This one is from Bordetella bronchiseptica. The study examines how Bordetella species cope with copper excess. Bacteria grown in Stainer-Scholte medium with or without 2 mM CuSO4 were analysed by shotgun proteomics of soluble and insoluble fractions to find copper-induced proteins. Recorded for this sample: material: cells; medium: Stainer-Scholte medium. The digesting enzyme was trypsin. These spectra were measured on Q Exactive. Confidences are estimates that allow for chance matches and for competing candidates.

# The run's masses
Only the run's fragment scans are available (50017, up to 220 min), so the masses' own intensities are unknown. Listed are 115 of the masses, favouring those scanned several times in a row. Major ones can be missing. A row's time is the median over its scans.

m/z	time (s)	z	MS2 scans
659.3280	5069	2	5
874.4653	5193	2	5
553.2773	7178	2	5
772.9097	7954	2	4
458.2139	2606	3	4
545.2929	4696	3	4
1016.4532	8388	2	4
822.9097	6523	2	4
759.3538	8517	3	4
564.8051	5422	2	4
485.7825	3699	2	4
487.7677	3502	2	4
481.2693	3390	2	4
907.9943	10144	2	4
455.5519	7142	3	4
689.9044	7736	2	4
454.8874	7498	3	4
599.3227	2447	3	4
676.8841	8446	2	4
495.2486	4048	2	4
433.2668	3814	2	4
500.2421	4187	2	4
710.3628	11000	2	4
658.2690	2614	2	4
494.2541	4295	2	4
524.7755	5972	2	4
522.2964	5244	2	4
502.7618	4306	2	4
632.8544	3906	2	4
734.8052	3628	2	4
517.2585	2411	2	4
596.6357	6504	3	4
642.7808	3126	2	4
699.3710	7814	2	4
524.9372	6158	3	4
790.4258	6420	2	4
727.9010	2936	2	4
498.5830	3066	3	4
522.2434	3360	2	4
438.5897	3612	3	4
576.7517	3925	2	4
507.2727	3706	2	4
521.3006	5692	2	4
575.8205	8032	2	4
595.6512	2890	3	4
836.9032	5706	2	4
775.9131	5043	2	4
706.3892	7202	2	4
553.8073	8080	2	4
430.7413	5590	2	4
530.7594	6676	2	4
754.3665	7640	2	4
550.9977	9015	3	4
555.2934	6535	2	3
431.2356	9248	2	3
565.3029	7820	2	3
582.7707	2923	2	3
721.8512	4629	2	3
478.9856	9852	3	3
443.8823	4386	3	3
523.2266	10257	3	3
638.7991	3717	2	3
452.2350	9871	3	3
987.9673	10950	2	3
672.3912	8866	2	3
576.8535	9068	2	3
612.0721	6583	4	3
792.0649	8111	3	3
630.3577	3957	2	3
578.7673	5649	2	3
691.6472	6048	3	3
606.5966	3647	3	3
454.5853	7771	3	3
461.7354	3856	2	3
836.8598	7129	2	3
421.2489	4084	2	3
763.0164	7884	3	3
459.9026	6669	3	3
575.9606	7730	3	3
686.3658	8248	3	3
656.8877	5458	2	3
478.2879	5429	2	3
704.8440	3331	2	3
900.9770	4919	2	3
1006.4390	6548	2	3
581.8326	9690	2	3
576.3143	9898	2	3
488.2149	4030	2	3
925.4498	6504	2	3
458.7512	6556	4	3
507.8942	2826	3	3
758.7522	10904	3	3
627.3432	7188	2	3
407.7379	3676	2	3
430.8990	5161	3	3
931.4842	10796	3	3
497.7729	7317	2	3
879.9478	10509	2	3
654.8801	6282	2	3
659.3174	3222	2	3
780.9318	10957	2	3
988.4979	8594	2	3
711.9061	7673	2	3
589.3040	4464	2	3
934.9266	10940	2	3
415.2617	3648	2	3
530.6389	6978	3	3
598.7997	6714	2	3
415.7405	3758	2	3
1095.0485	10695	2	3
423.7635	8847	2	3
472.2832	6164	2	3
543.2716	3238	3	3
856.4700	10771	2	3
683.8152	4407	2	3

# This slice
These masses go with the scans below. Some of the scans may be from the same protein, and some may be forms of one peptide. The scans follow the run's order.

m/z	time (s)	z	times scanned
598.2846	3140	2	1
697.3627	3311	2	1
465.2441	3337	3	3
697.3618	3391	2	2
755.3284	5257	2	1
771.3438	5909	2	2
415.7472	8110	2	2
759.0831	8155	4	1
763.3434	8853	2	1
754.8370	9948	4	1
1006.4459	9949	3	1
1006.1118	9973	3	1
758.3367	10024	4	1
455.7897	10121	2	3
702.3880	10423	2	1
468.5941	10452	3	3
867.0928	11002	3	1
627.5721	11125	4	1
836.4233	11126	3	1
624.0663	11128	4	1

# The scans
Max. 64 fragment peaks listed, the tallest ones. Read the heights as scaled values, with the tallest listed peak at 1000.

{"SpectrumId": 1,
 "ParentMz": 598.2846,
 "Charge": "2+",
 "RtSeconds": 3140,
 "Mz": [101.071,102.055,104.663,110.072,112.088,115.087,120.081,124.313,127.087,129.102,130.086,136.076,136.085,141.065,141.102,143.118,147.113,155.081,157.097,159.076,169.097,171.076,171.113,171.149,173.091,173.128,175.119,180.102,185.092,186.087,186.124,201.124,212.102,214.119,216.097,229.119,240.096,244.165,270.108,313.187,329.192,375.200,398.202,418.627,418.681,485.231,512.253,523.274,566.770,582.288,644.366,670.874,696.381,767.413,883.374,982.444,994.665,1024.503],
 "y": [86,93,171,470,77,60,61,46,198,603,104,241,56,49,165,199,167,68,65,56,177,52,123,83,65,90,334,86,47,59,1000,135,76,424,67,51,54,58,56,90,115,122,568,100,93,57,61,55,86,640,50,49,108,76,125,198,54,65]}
Top hit: NVVEGDPSPD[Dehydrated]GK
P(correct): 0.35
Runners-up: none in contention
Fragment assignments:
ion	m/z
Imm-E	102.055
y1-18	129.102
y1-17	130.086
y1	147.113
a2	186.124
b2	214.119
internal GDP	270.108
b3	313.187
y4	398.202
y5	485.231
y6	582.288
y9	883.374
y10	982.444

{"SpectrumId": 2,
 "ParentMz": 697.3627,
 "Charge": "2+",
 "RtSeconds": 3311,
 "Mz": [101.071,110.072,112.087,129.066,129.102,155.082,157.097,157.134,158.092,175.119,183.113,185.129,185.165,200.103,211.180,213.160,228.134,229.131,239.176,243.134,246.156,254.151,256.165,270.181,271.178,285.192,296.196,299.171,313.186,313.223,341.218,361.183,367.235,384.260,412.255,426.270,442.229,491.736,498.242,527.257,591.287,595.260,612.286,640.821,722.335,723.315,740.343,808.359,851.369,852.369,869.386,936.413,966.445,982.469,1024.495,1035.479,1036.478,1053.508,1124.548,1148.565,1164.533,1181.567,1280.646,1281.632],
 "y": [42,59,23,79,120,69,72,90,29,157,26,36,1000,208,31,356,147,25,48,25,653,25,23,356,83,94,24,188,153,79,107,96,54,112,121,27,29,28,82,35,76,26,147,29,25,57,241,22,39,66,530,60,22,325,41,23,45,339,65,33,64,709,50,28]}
Top hit: IVGAAIEQNHDAR
P(correct): 0.99
Runners-up: none in contention
Fragment assignments:
ion	m/z
Imm-Q	101.071
Imm-H	110.072
Imm-R-17	112.087
internal GA	129.066
internal VG-28	129.102
internal VG	157.097
internal AI-28	157.134
y1-17	158.092
y1	175.119
internal AI	185.129
a2	185.165
internal GAA	200.103
b2	213.160
internal VGA	228.134
y2-17	229.131
internal IE	243.134
y2	246.156
internal AAI	256.165
b3	270.181
internal VGAA	299.171
internal GAAI	313.186
a4	313.223
b4	341.218
y3	361.183
a5	384.260
b5	412.255
internal AIEQ	442.229
y8^2	491.736
y4	498.242
y9^2	527.257
y11^2	591.287
y5-17	595.260
y5	612.286
y12^2	640.821
y6-18	722.335
y6-17	723.315
y6	740.343
y7-18	851.369
y7	869.386
y8	982.469
y9-17	1036.478
y9	1053.508
y10	1124.548
b11	1148.565
y11-17	1164.533
y11	1181.567
y12	1280.646

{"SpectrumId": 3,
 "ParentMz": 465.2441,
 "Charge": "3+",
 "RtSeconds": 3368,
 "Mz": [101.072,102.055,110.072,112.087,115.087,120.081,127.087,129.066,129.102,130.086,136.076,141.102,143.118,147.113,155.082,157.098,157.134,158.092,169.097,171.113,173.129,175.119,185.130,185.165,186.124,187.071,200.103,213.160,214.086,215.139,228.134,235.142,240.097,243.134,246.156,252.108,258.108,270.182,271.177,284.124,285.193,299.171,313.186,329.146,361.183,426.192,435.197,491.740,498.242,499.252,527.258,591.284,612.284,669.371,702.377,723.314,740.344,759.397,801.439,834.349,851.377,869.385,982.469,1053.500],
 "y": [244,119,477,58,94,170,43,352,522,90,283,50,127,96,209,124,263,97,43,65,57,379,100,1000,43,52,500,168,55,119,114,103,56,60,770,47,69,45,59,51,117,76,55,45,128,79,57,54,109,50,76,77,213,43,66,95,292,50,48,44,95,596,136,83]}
The same neutral mass as scan 2, in a different charge state. The peaks in common include that scan's y5, y6, y7, y8, y8^2, y9, y9^2 and y11^2.
Top hit: IVGAAIEQNHDAR
P(correct): 0.99
Runners-up: none in contention
Fragment assignments:
ion	m/z
Imm-Q	101.072
Imm-E	102.055
Imm-H	110.072
Imm-R-17	112.087
internal GA	129.066
internal VG-28	129.102
internal VG	157.098
internal AI-28	157.134
y1-17	158.092
y1	175.119
internal AI	185.130
a2	185.165
internal DA	187.071
internal GAA	200.103
b2	213.160
internal IE-28	215.139
internal VGA	228.134
internal EQ-18	240.097
internal IE	243.134
y2	246.156
internal NH	252.108
internal EQ	258.108
b3	270.182
internal VGAA	299.171
internal GAAI	313.186
y3	361.183
y7-18^2	426.192
y7^2	435.197
y8^2	491.740
y4	498.242
y9^2	527.258
y11^2	591.284
y5	612.284
y6-17	723.314
y6	740.344
y7-18	851.377
y7	869.385
y8	982.469
y9	1053.500

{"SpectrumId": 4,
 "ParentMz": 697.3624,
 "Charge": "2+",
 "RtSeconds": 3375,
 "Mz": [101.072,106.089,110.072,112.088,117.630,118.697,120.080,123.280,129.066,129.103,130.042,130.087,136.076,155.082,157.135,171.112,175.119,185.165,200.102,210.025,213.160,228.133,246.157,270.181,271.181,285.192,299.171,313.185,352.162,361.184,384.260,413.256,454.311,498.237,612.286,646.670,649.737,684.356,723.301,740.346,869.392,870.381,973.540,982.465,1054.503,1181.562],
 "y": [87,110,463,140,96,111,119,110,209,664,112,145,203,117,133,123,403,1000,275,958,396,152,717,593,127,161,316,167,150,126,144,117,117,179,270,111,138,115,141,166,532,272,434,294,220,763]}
The same neutral mass as scan 3, in a different charge state and at about the same time. The peaks in common include that scan's y1, y2, y3, y4, y5, y6, y7 and y8.
Top hit: IVGAAIEQNHDAR
P(correct): 0.99
Runners-up: none in contention
Fragment assignments:
ion	m/z
Imm-Q	101.072
Imm-H	110.072
Imm-R-17	112.088
internal GA	129.066
y1	175.119
a2	185.165
internal GAA	200.102
b2	213.160
internal VGA	228.133
y2	246.157
b3	270.181
internal VGAA	299.171
internal GAAI	313.185
y3	361.184
y4	498.237
y5	612.286
y6	740.346
y7	869.392
y8	982.465
y11	1181.562

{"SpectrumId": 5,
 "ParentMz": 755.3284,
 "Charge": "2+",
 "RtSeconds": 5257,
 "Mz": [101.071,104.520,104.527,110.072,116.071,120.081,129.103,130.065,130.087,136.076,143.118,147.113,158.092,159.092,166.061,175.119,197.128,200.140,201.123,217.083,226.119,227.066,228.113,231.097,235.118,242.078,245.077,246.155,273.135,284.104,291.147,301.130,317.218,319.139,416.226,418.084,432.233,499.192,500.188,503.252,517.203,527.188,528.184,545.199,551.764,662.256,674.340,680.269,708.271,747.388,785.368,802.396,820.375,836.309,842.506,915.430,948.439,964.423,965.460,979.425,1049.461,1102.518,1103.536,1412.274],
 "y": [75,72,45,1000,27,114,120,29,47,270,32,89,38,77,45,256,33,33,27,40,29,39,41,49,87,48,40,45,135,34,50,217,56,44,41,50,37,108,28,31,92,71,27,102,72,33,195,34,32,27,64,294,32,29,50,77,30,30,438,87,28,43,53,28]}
Top hit: EDYHYQGANWAR
P(correct): 0.99
Runners-up: none in contention
Fragment assignments:
ion	m/z
Imm-Q	101.071
Imm-H	110.072
Imm-Y	136.076
y1-17	158.092
Imm-W	159.092
y1	175.119
a2	217.083
b2-18	227.066
b2	245.077
y2	246.155
internal YH-28	273.135
internal YH	301.130
y3	432.233
a4	517.203
b4-18	527.188
b4	545.199
y9^2	551.764
y6	674.340
a5	680.269
b5	708.271
y7-17	785.368
y7	802.396
y8-17	948.439
y8	965.460
y9	1102.518

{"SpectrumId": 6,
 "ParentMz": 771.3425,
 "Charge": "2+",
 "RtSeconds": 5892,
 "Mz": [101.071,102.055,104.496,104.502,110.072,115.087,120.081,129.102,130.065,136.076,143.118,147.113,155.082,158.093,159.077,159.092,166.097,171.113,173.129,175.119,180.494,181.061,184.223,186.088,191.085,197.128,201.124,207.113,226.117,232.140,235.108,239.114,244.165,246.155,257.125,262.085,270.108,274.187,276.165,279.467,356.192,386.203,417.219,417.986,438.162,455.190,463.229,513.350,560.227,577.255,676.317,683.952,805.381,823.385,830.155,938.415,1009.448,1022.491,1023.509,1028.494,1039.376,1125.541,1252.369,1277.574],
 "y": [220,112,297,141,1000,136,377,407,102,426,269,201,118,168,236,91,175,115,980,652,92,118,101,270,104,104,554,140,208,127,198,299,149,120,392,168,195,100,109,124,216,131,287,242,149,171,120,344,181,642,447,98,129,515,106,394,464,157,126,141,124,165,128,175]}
Top hit: TVANM[Oxidation]ADFVC[Carbamidomethyl]GANR
P(correct): 0.99
Runners-up: none in contention
Fragment assignments:
ion	m/z
Imm-F	120.081
y1-17	158.093
a2	173.129
y1	175.119
b2	201.124
a3	244.165
b4	386.203
y4	417.219
y5-17	560.227
y5	577.255
y6	676.317
y7	823.385
y8	938.415
y9	1009.448
y12-64	1277.574

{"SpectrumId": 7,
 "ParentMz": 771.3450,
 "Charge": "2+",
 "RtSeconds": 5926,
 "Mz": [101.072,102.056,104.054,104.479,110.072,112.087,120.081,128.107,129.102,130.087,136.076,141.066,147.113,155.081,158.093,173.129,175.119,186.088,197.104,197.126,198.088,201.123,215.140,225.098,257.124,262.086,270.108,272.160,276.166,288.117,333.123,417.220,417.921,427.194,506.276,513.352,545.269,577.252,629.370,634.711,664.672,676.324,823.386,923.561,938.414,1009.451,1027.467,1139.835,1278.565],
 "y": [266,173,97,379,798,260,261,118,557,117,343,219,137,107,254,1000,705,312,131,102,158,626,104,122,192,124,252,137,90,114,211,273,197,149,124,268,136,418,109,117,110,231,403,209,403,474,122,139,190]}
The same precursor as scan 6. Shared peaks include that scan's b2, y1, y4, y5, y6, y7, y8 and y9.
Top hit: TVANM[Oxidation]ADFVC[Carbamidomethyl]GANR
P(correct): 0.99
Runners-up: none in contention
Fragment assignments:
ion	m/z
Imm-M	104.054
Imm-R-17	112.087
Imm-F	120.081
y1-17	158.093
a2	173.129
y1	175.119
internal AN	186.088
b2	201.123
internal NM[Oxidation]	262.086
b3	272.160
internal ANM[Oxidation]	333.123
y4	417.220
y5	577.252
y6	676.324
y7	823.386
y8	938.414
y9	1009.451

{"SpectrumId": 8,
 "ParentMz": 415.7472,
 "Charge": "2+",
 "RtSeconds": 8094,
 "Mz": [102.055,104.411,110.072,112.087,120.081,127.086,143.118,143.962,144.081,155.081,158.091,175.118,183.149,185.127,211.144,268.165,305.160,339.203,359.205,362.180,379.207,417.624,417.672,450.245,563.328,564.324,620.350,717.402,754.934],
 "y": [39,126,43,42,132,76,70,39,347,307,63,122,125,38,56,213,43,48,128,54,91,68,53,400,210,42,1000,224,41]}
Top hit: LPGLAGFR
P(correct): 0.99
Runners-up: none in contention
Fragment assignments:
ion	m/z
Imm-R-17	112.087
Imm-F	120.081
internal PG-28	127.086
internal PG	155.081
y1-17	158.091
y1	175.118
a2	183.149
internal LA	185.127
b2	211.144
b3	268.165
y2-17	305.160
internal PGLA	339.203
y7^2	359.205
y3-17	362.180
y3	379.207
y4	450.245
y5	563.328
y6	620.350
y7	717.402

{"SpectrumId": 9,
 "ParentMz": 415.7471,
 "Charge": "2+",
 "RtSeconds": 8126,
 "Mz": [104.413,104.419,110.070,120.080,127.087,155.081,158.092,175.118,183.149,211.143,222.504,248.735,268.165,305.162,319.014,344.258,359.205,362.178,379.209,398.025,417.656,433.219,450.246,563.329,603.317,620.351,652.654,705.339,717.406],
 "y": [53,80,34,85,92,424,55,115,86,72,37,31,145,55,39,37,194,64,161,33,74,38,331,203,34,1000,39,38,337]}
The same precursor as scan 8. Shared peaks include that scan's b3, y1, y3, y4, y5, y6, y7 and y7^2.
Top hit: LPGLAGFR
P(correct): 0.99
Runners-up: none in contention
Fragment assignments:
ion	m/z
Imm-F	120.080
internal PG-28	127.087
internal PG	155.081
y1-17	158.092
y1	175.118
a2	183.149
b2	211.143
b3	268.165
y2-17	305.162
y7^2	359.205
y3-17	362.178
y3	379.209
y4-17	433.219
y4	450.246
y5	563.329
y6-17	603.317
y6	620.351
y7	717.406

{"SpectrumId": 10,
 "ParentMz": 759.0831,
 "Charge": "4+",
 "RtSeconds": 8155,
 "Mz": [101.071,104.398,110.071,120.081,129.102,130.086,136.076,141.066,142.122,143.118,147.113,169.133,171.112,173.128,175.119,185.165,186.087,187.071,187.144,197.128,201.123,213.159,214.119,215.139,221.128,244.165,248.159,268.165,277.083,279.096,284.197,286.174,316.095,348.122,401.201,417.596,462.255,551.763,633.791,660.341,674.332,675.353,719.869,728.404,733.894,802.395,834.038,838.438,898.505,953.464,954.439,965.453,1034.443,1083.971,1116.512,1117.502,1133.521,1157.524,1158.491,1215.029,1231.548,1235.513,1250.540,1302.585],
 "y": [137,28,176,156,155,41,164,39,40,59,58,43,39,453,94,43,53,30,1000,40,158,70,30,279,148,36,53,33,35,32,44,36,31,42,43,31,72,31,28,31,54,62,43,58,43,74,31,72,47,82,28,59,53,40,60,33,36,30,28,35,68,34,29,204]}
Top hit: TVANM[Oxidation]ADFVC[Carbamidomethyl]GANREDYHYQGANWAR selected as M+1
P(correct): 0.70
Runners-up: TVAN[Deamidated]M[Oxidation]ADFVC[Carbamidomethyl]GANREDYHYQGANWAR (0.20)
A deamidated peptide is hard to tell from a heavier isotope of the unmodified one.
Fragment assignments for the leading candidate:
ion	m/z
Imm-Q	101.071
Imm-H	110.071
Imm-F	120.081
Imm-Y	136.076
a2	173.128
y1	175.119
b2	201.123
a3	244.165
y9^2	551.763
y6	674.332
y7	802.395
y21^3	834.038
y16^2	954.439
b9	965.453
b18^2	1034.443
y18^2	1083.971
y19^2	1157.524
y20^2	1215.029
b12-18	1235.513
y21^2	1250.540

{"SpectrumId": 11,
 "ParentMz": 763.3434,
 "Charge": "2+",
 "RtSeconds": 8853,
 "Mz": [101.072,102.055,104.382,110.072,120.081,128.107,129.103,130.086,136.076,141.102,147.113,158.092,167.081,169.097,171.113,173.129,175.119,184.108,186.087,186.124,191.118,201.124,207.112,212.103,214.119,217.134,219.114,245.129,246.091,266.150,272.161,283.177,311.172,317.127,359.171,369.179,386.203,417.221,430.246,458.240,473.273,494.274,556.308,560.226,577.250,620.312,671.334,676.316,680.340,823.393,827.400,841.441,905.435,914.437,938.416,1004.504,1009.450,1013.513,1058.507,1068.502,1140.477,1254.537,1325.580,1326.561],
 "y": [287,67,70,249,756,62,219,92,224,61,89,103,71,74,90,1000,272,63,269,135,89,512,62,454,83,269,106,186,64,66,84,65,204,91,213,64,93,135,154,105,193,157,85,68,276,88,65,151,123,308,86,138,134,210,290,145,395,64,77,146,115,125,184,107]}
Relative to scan 6, the neutral mass is about 16.00 Da lighter. Shared peaks include scan 6's b4, y1, y4, y5, y6, y7, y8 and y9.
Top hit: TVANMADFVC[Carbamidomethyl]GANR
P(correct): 0.90
Runners-up: none in contention
Fragment assignments:
ion	m/z
Imm-F	120.081
y1-17	158.092
internal VA	171.113
a2	173.129
y1	175.119
internal AN	186.087
b2	201.124
internal NM	246.091
b3	272.161
internal ANM	317.127
b4-17	369.179
b4	386.203
y4	417.221
y5-17	560.226
y5	577.250
y6	676.316
y7	823.393
y8	938.416
y9	1009.450
y11	1254.537
y12	1325.580
Likely co-fragmented peptide: FPNVYGIDM[Oxidation]PTQK, 2+, precursor 763.38. Ions: y1 147.113, b2 245.129, b3 359.171, b4 458.240, y4 473.273, y5 620.312, y8 905.435, y9 1068.502

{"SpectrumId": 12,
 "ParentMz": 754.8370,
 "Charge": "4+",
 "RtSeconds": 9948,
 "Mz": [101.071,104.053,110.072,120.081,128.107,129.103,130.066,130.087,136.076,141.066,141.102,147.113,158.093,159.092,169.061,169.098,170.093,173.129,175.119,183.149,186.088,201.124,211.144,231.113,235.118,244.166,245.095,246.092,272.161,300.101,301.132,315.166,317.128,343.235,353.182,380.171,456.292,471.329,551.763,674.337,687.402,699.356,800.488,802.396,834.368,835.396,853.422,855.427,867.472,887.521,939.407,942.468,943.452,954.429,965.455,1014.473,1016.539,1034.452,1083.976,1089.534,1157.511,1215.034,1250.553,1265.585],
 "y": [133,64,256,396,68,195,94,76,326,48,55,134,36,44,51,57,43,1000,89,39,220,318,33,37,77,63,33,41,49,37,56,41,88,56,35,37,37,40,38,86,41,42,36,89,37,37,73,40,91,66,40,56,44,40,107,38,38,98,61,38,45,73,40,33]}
Compared with scan 11, the neutral mass is about 1490.65 Da heavier. The peaks in common include scan 11's b2, b3 and y1.
Top hit: TVANMADFVC[Carbamidomethyl]GANREDYHYQGANWAR
P(correct): 0.99
Runners-up: none in contention
Fragment assignments:
ion	m/z
Imm-Q	101.071
Imm-M	104.053
Imm-H	110.072
Imm-F	120.081
Imm-Y	136.076
y1-17	158.093
Imm-W	159.092
a2	173.129
y1	175.119
internal AN	186.088
b2	201.124
a3	244.166
internal NM	246.092
b3	272.161
internal YH	301.132
internal ANM	317.128
y9^2	551.763
y6	674.337
y7	802.396
y24^3	939.407
y16^2	954.429
y8	965.455
y17^2	1034.452
y18^2	1083.976
y19^2	1157.511
y20^2	1215.034
y21^2	1250.553
y10	1265.585

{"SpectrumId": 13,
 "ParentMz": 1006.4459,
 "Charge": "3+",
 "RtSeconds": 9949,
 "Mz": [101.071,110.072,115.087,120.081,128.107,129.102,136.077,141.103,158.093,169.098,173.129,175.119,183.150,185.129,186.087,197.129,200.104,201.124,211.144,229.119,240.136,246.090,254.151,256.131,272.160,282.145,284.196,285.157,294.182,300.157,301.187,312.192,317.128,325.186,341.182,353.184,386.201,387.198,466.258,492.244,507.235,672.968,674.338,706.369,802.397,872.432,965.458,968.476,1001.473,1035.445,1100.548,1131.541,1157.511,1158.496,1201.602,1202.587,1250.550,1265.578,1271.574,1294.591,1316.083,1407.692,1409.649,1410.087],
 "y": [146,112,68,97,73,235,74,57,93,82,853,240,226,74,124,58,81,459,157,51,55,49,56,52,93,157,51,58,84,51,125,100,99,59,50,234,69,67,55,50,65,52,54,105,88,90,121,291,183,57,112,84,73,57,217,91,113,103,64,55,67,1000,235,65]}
Top hit: TVANMADFVC[Carbamidomethyl]GANREDYHYQGANWAR selected as M+1
P(correct): 0.90
Runners-up: none in contention
Fragment assignments:
ion	m/z
Imm-Q	101.071
Imm-H	110.072
Imm-F	120.081
Imm-Y	136.077
y1-17	158.093
a2	173.129
y1	175.119
b2	201.124
b3-18	254.151
b3	272.160
internal VAN	285.157
internal ANM	317.128
b4	386.201
y6	674.338
y7	802.397
y8	965.458
y19^2	1157.511
y21^2	1250.550
y10	1265.578
y22^2	1316.083

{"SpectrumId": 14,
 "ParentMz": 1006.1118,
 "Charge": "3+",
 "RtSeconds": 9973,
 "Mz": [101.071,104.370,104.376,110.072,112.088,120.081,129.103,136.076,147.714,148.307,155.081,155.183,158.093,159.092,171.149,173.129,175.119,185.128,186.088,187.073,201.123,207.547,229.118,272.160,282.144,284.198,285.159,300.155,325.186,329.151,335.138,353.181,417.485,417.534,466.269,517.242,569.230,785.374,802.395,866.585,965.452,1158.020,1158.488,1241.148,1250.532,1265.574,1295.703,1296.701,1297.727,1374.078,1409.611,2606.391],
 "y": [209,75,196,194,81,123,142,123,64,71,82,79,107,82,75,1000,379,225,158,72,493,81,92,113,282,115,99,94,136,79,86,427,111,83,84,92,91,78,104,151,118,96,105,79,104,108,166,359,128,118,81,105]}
The same neutral mass as scan 12, at another charge and at about the same time. Shared peaks include that scan's b2, b3, y1, y7, y8, y10 and y21^2.
Top hit: TVANMADFVC[Carbamidomethyl]GANREDYHYQGANWAR
P(correct): 0.90
Runners-up: none in contention
Fragment assignments:
ion	m/z
Imm-Q	101.071
Imm-H	110.072
Imm-R-17	112.088
Imm-F	120.081
Imm-Y	136.076
y1-17	158.093
Imm-W	159.092
a2	173.129
y1	175.119
internal AN	186.088
b2	201.123
b3	272.160
b5	517.242
y7-17	785.374
y7	802.395
y8	965.452
y21^2	1250.532
y10	1265.574

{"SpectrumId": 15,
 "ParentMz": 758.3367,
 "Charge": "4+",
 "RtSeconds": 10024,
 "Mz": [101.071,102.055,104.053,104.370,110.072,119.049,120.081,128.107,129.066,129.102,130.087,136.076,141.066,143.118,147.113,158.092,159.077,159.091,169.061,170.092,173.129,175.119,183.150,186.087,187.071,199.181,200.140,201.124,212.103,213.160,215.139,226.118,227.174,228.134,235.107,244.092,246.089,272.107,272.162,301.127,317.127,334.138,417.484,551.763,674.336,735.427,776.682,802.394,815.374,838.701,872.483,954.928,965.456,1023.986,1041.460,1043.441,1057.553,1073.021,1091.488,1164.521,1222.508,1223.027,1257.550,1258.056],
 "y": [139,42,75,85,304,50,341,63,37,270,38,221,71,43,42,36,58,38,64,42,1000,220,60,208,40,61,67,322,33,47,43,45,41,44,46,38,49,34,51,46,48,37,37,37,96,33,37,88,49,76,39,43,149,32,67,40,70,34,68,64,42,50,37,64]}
Top hit: TVANMADFVC[Carbamidomethyl]GANRE[Methyl]DYHYQGANWAR
P(correct): 0.20
Runners-up: TVANMADFVC[Carbamidomethyl]GANRED[Methyl]YHYQGANWAR (0.15); TVANMADFVC[Carbamidomethyl]GANR[Methyl]EDYHYQGANWAR (0.05)
The fragments leave the site open.
Fragment assignments for the leading candidate:
ion	m/z
Imm-Q	101.071
Imm-M	104.053
Imm-H	110.072
Imm-F	120.081
internal GA	129.066
Imm-Y	136.076
y1-17	158.092
internal AD-28	159.077
Imm-W	159.091
a2	173.129
y1	175.119
internal AN	186.087
internal AD	187.071
b2	201.124
internal NM	246.089
b3	272.162
internal YH	301.127
internal ANM	317.127
internal ADF	334.138
y9^2	551.763
y6	674.336
y19^3	776.682
y7	802.394
y21^3	838.701
y8	965.456
y17^2	1041.460
y19^2	1164.521
y21^2	1257.550
y21^2 M+1	1258.056

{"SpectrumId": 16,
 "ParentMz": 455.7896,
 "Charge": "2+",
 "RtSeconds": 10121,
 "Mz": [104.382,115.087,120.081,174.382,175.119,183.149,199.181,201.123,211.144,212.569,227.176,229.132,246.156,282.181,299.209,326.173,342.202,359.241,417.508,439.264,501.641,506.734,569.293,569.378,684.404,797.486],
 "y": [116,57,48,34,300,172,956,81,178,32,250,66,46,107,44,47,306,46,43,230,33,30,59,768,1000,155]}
Top hit: LLDLPLAR
P(correct): 0.99
Runners-up: none in contention
Fragment assignments:
ion	m/z
y1	175.119
internal LP-28	183.149
a2	199.181
internal LP	211.144
b2	227.176
y2-17	229.132
y2	246.156
internal PLA	282.181
internal DLP	326.173
b3	342.202
y3	359.241
y4-17	439.264
y5	569.378
y6	684.404
y7	797.486

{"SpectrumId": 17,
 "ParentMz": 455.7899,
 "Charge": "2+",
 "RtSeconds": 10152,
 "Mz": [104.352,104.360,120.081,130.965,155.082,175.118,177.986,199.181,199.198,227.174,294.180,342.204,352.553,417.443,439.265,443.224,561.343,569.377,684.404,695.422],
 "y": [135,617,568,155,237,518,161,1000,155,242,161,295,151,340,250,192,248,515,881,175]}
The same precursor as scan 16. Shared peaks include scan 16's b2, b3, y1, y5 and y6.
Top hit: LLDLPLAR
P(correct): 0.90
Runners-up: none in contention
Fragment assignments:
ion	m/z
y1	175.118
a2	199.181
b2	227.174
b3	342.204
y4-17	439.265
y5	569.377
y6	684.404

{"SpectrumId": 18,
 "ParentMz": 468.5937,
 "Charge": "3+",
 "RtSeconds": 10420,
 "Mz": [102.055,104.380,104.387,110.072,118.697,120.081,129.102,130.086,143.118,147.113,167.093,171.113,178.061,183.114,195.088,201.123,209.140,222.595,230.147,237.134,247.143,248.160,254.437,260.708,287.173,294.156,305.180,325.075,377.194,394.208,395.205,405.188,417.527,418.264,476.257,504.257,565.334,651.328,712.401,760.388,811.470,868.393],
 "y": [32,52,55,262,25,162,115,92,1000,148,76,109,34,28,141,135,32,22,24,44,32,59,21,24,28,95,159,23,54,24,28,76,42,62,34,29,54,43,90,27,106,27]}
Top hit: GIEVGHVFFLGTK
P(correct): 0.99
Runners-up: none in contention
Fragment assignments:
ion	m/z
Imm-E	102.055
Imm-H	110.072
Imm-F	120.081
y1-18	129.102
y1-17	130.086
a2	143.118
y1	147.113
internal GH-28	167.093
b2	171.113
internal GH	195.088
y4-17^2	201.123
internal HV-28	209.140
y2-18	230.147
internal HV	237.134
internal VF	247.143
y2	248.160
y3-18	287.173
internal VGH	294.156
y3	305.180
y4	418.264
y5	565.334
y6	712.401
y7	811.470

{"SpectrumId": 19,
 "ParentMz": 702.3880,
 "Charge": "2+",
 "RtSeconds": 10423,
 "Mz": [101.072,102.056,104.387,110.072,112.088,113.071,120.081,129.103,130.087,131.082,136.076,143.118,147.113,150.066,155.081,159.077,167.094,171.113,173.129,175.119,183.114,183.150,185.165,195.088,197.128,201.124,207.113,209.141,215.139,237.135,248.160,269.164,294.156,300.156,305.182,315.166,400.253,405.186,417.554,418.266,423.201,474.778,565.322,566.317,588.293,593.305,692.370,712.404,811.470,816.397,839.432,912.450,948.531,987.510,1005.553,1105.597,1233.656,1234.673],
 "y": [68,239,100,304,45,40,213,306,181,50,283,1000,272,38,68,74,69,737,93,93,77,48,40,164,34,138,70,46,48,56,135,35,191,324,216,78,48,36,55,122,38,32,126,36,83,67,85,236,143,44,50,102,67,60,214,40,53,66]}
Same neutral mass as scan 18, at another charge and at about the same time. Recurring here: that scan's b2, y1, y2, y3, y4, y6 and y7.
Top hit: GIEVGHVFFLGTK
P(correct): 0.99
Runners-up: none in contention
Fragment assignments:
ion	m/z
Imm-E	102.056
Imm-H	110.072
Imm-F	120.081
y1-18	129.103
y1-17	130.087
internal GT-28	131.082
a2	143.118
y1	147.113
internal GT	159.077
internal GH-28	167.094
b2	171.113
internal GH	195.088
internal HV-28	209.141
internal HV	237.135
y2	248.160
internal VGH	294.156
b3	300.156
y3	305.182
y4-18	400.253
y4	418.266
internal EVGH	423.201
b6	593.305
b7	692.370
y6	712.404
y7	811.470
y8	948.531
y9	1005.553
y11	1233.656

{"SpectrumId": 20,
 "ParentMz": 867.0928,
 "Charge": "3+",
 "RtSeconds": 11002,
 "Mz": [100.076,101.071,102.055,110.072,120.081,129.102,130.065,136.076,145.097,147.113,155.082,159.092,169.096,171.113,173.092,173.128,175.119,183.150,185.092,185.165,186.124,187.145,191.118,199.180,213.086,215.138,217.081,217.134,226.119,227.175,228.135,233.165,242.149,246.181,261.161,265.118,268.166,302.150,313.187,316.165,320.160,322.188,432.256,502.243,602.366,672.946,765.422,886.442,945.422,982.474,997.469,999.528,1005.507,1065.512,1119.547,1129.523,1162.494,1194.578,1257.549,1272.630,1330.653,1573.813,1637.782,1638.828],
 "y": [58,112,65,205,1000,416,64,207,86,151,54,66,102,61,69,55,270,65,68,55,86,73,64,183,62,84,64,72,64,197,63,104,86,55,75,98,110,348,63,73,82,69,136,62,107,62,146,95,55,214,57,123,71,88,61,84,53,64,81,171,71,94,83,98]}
Top hit: ATFLDDNGKPAVLQM[Oxidation]GC[Carbamidomethyl]YGIGVTR
P(correct): 0.90
Runners-up: none in contention
Fragment assignments:
ion	m/z
Imm-Q	101.071
Imm-F	120.081
Imm-Y	136.076
a2	145.097
b2-18	155.082
internal PA	169.096
internal AV	171.113
b2	173.092
y1	175.119
internal GK	186.124
internal GIG	228.135
internal FL-28	233.165
internal LQ	242.149
internal FL	261.161
internal PAV	268.166
b3-18	302.150
b3	320.160
y4	432.256
y6	602.366
y7	765.422
b9-17	945.422
y9	982.474
y10-64	1065.512
y10	1129.523
y15-64	1573.813

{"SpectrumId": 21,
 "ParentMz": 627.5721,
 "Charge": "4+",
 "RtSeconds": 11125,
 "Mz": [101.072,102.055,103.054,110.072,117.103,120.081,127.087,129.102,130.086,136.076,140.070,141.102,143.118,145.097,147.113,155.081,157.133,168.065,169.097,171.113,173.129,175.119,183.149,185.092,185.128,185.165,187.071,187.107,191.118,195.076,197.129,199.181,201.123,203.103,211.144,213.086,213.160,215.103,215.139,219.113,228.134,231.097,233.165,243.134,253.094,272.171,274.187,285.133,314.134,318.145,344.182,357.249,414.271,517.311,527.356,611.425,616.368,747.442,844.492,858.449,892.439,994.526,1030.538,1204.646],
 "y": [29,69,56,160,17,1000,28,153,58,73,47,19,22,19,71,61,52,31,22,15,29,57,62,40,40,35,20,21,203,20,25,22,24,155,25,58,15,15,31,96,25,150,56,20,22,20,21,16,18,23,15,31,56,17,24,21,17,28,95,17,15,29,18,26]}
Top hit: FATETEILDHFGC[Propionamide]KPGYLGPIK
P(correct): 0.35
Runners-up: none in contention
Fragment assignments:
ion	m/z
Imm-E	102.055
Imm-H	110.072
Imm-F	120.081
internal PG-28	127.087
y1-18	129.102
y1-17	130.086
Imm-Y	136.076
internal LG-28	143.118
y1	147.113
internal PG	155.081
internal LG	171.113
internal PI-28	183.149
a2	191.118
internal TE-28	203.103
internal PI	211.144
internal TE-18	213.086
internal EI-28	215.139
b2	219.113
internal TE	231.097
internal EI	243.134
internal DH	253.094
internal HF	285.133
internal PGY	318.145
internal TEI	344.182
y3	357.249
y4	414.271
y5	527.356
y7	747.442
y8	844.492
y15^2	858.449

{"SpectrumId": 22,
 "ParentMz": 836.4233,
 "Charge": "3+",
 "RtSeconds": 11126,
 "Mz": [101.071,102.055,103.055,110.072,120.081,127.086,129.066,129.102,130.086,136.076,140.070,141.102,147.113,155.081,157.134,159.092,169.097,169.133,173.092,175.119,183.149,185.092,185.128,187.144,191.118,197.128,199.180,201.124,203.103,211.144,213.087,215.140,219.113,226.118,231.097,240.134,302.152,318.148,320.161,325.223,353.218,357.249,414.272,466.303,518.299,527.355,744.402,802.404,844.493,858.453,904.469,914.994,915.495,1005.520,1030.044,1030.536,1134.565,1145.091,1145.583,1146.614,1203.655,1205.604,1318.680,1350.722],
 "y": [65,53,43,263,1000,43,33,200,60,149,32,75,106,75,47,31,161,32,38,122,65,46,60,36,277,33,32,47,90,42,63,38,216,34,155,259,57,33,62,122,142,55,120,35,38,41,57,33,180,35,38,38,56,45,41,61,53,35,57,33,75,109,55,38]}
Top hit: FATETEILDHFGC[Propionamide]KPGYLGPIK
P(correct): 0.70
Runners-up: none in contention
Fragment assignments:
ion	m/z
Imm-E	102.055
Imm-H	110.072
Imm-F	120.081
internal PG-28	127.086
y1-18	129.102
y1-17	130.086
Imm-Y	136.076
y1	147.113
internal PG	155.081
internal AT	173.092
internal PI-28	183.149
a2	191.118
internal TE-28	203.103
internal PI	211.144
internal TE-18	213.087
b2	219.113
internal TE	231.097
b3-18	302.152
internal PGY	318.148
b3	320.161
y3	357.249
y4	414.272
y5	527.355
y13^2	744.402
y8	844.493
y15^2	858.453
y16^2	914.994
y16^2 M+1	915.495
y18^2	1030.044
y20^2	1145.091
y20^2 M+1	1145.583
y11	1203.655
y12	1350.722

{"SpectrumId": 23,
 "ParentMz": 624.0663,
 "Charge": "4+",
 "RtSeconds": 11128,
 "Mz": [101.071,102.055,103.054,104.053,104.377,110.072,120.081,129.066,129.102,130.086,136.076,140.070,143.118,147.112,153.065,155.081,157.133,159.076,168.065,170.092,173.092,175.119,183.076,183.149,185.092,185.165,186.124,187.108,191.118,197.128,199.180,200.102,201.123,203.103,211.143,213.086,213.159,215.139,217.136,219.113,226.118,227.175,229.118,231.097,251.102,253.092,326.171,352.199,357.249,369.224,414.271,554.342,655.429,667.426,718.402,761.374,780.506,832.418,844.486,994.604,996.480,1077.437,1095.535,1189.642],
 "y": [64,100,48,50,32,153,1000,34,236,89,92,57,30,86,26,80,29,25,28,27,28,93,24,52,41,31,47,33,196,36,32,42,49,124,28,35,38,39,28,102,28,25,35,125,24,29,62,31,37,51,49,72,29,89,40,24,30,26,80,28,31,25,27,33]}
Top hit: FATETEILDHFGC[Carbamidomethyl]KPGYLGPIK
P(correct): 0.90
Runners-up: none in contention
Fragment assignments:
ion	m/z
Imm-E	102.055
Imm-H	110.072
Imm-F	120.081
y1-18	129.102
y1-17	130.086
Imm-Y	136.076
y1	147.112
internal PG	155.081
internal AT	173.092
internal PI-28	183.149
a2	191.118
internal IL-28	199.180
internal LD-28	201.123
internal TE-28	203.103
internal PI	211.143
internal TE-18	213.086
b2	219.113
internal IL	227.175
internal LD	229.118
internal TE	231.097
internal DH	253.092
y3	357.249
y4	414.271
y8	844.486
y11	1189.642

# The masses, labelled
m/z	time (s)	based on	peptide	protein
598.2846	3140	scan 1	NVVEGDPSPD[Dehydrated]GK (only a guess)	proS, if the peptide is right
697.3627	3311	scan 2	IVGAAIEQNHDAR	proS
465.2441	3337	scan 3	IVGAAIEQNHDAR	proS
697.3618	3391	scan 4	IVGAAIEQNHDAR	proS
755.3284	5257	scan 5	EDYHYQGANWAR	proS
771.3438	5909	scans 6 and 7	TVANM[Oxidation]ADFVC[Carbamidomethyl]GANR	proS
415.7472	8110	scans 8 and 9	LPGLAGFR	proS
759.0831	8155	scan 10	TVANM[Oxidation]ADFVC[Carbamidomethyl]GANREDYHYQGANWAR selected as M+1 (uncertain)	proS
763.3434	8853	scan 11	TVANMADFVC[Carbamidomethyl]GANR	proS
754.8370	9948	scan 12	TVANMADFVC[Carbamidomethyl]GANREDYHYQGANWAR	proS
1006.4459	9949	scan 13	TVANMADFVC[Carbamidomethyl]GANREDYHYQGANWAR selected as M+1	proS
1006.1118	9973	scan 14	TVANMADFVC[Carbamidomethyl]GANREDYHYQGANWAR	proS
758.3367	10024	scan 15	TVANMADFVC[Carbamidomethyl]GANRE[Methyl]DYHYQGANWAR (only a guess)	proS, if the peptide is right
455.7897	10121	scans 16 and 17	LLDLPLAR	proS
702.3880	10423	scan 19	GIEVGHVFFLGTK	proS
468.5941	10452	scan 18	GIEVGHVFFLGTK	proS
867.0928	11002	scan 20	ATFLDDNGKPAVLQM[Oxidation]GC[Carbamidomethyl]YGIGVTR	proS
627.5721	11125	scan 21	FATETEILDHFGC[Propionamide]KPGYLGPIK (only a guess)	proS, if the peptide is right
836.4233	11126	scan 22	FATETEILDHFGC[Propionamide]KPGYLGPIK (uncertain)	proS, if the peptide is right
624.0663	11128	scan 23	FATETEILDHFGC[Carbamidomethyl]KPGYLGPIK	proS

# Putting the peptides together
- Scans 2, 3, 4, 5, 6, 7, 8, 9, 10, 11, 12, 13, 14, 16, 17, 18, 19, 20 and 23: 9 peptides of Proline--tRNA ligase (proS, Q7WFN9). These scans cover residues 269-276, 313-342, 354-379, 411-423 and 430-466 of its 576 residues. Scans 1, 15, 21 and 22 may belong here too.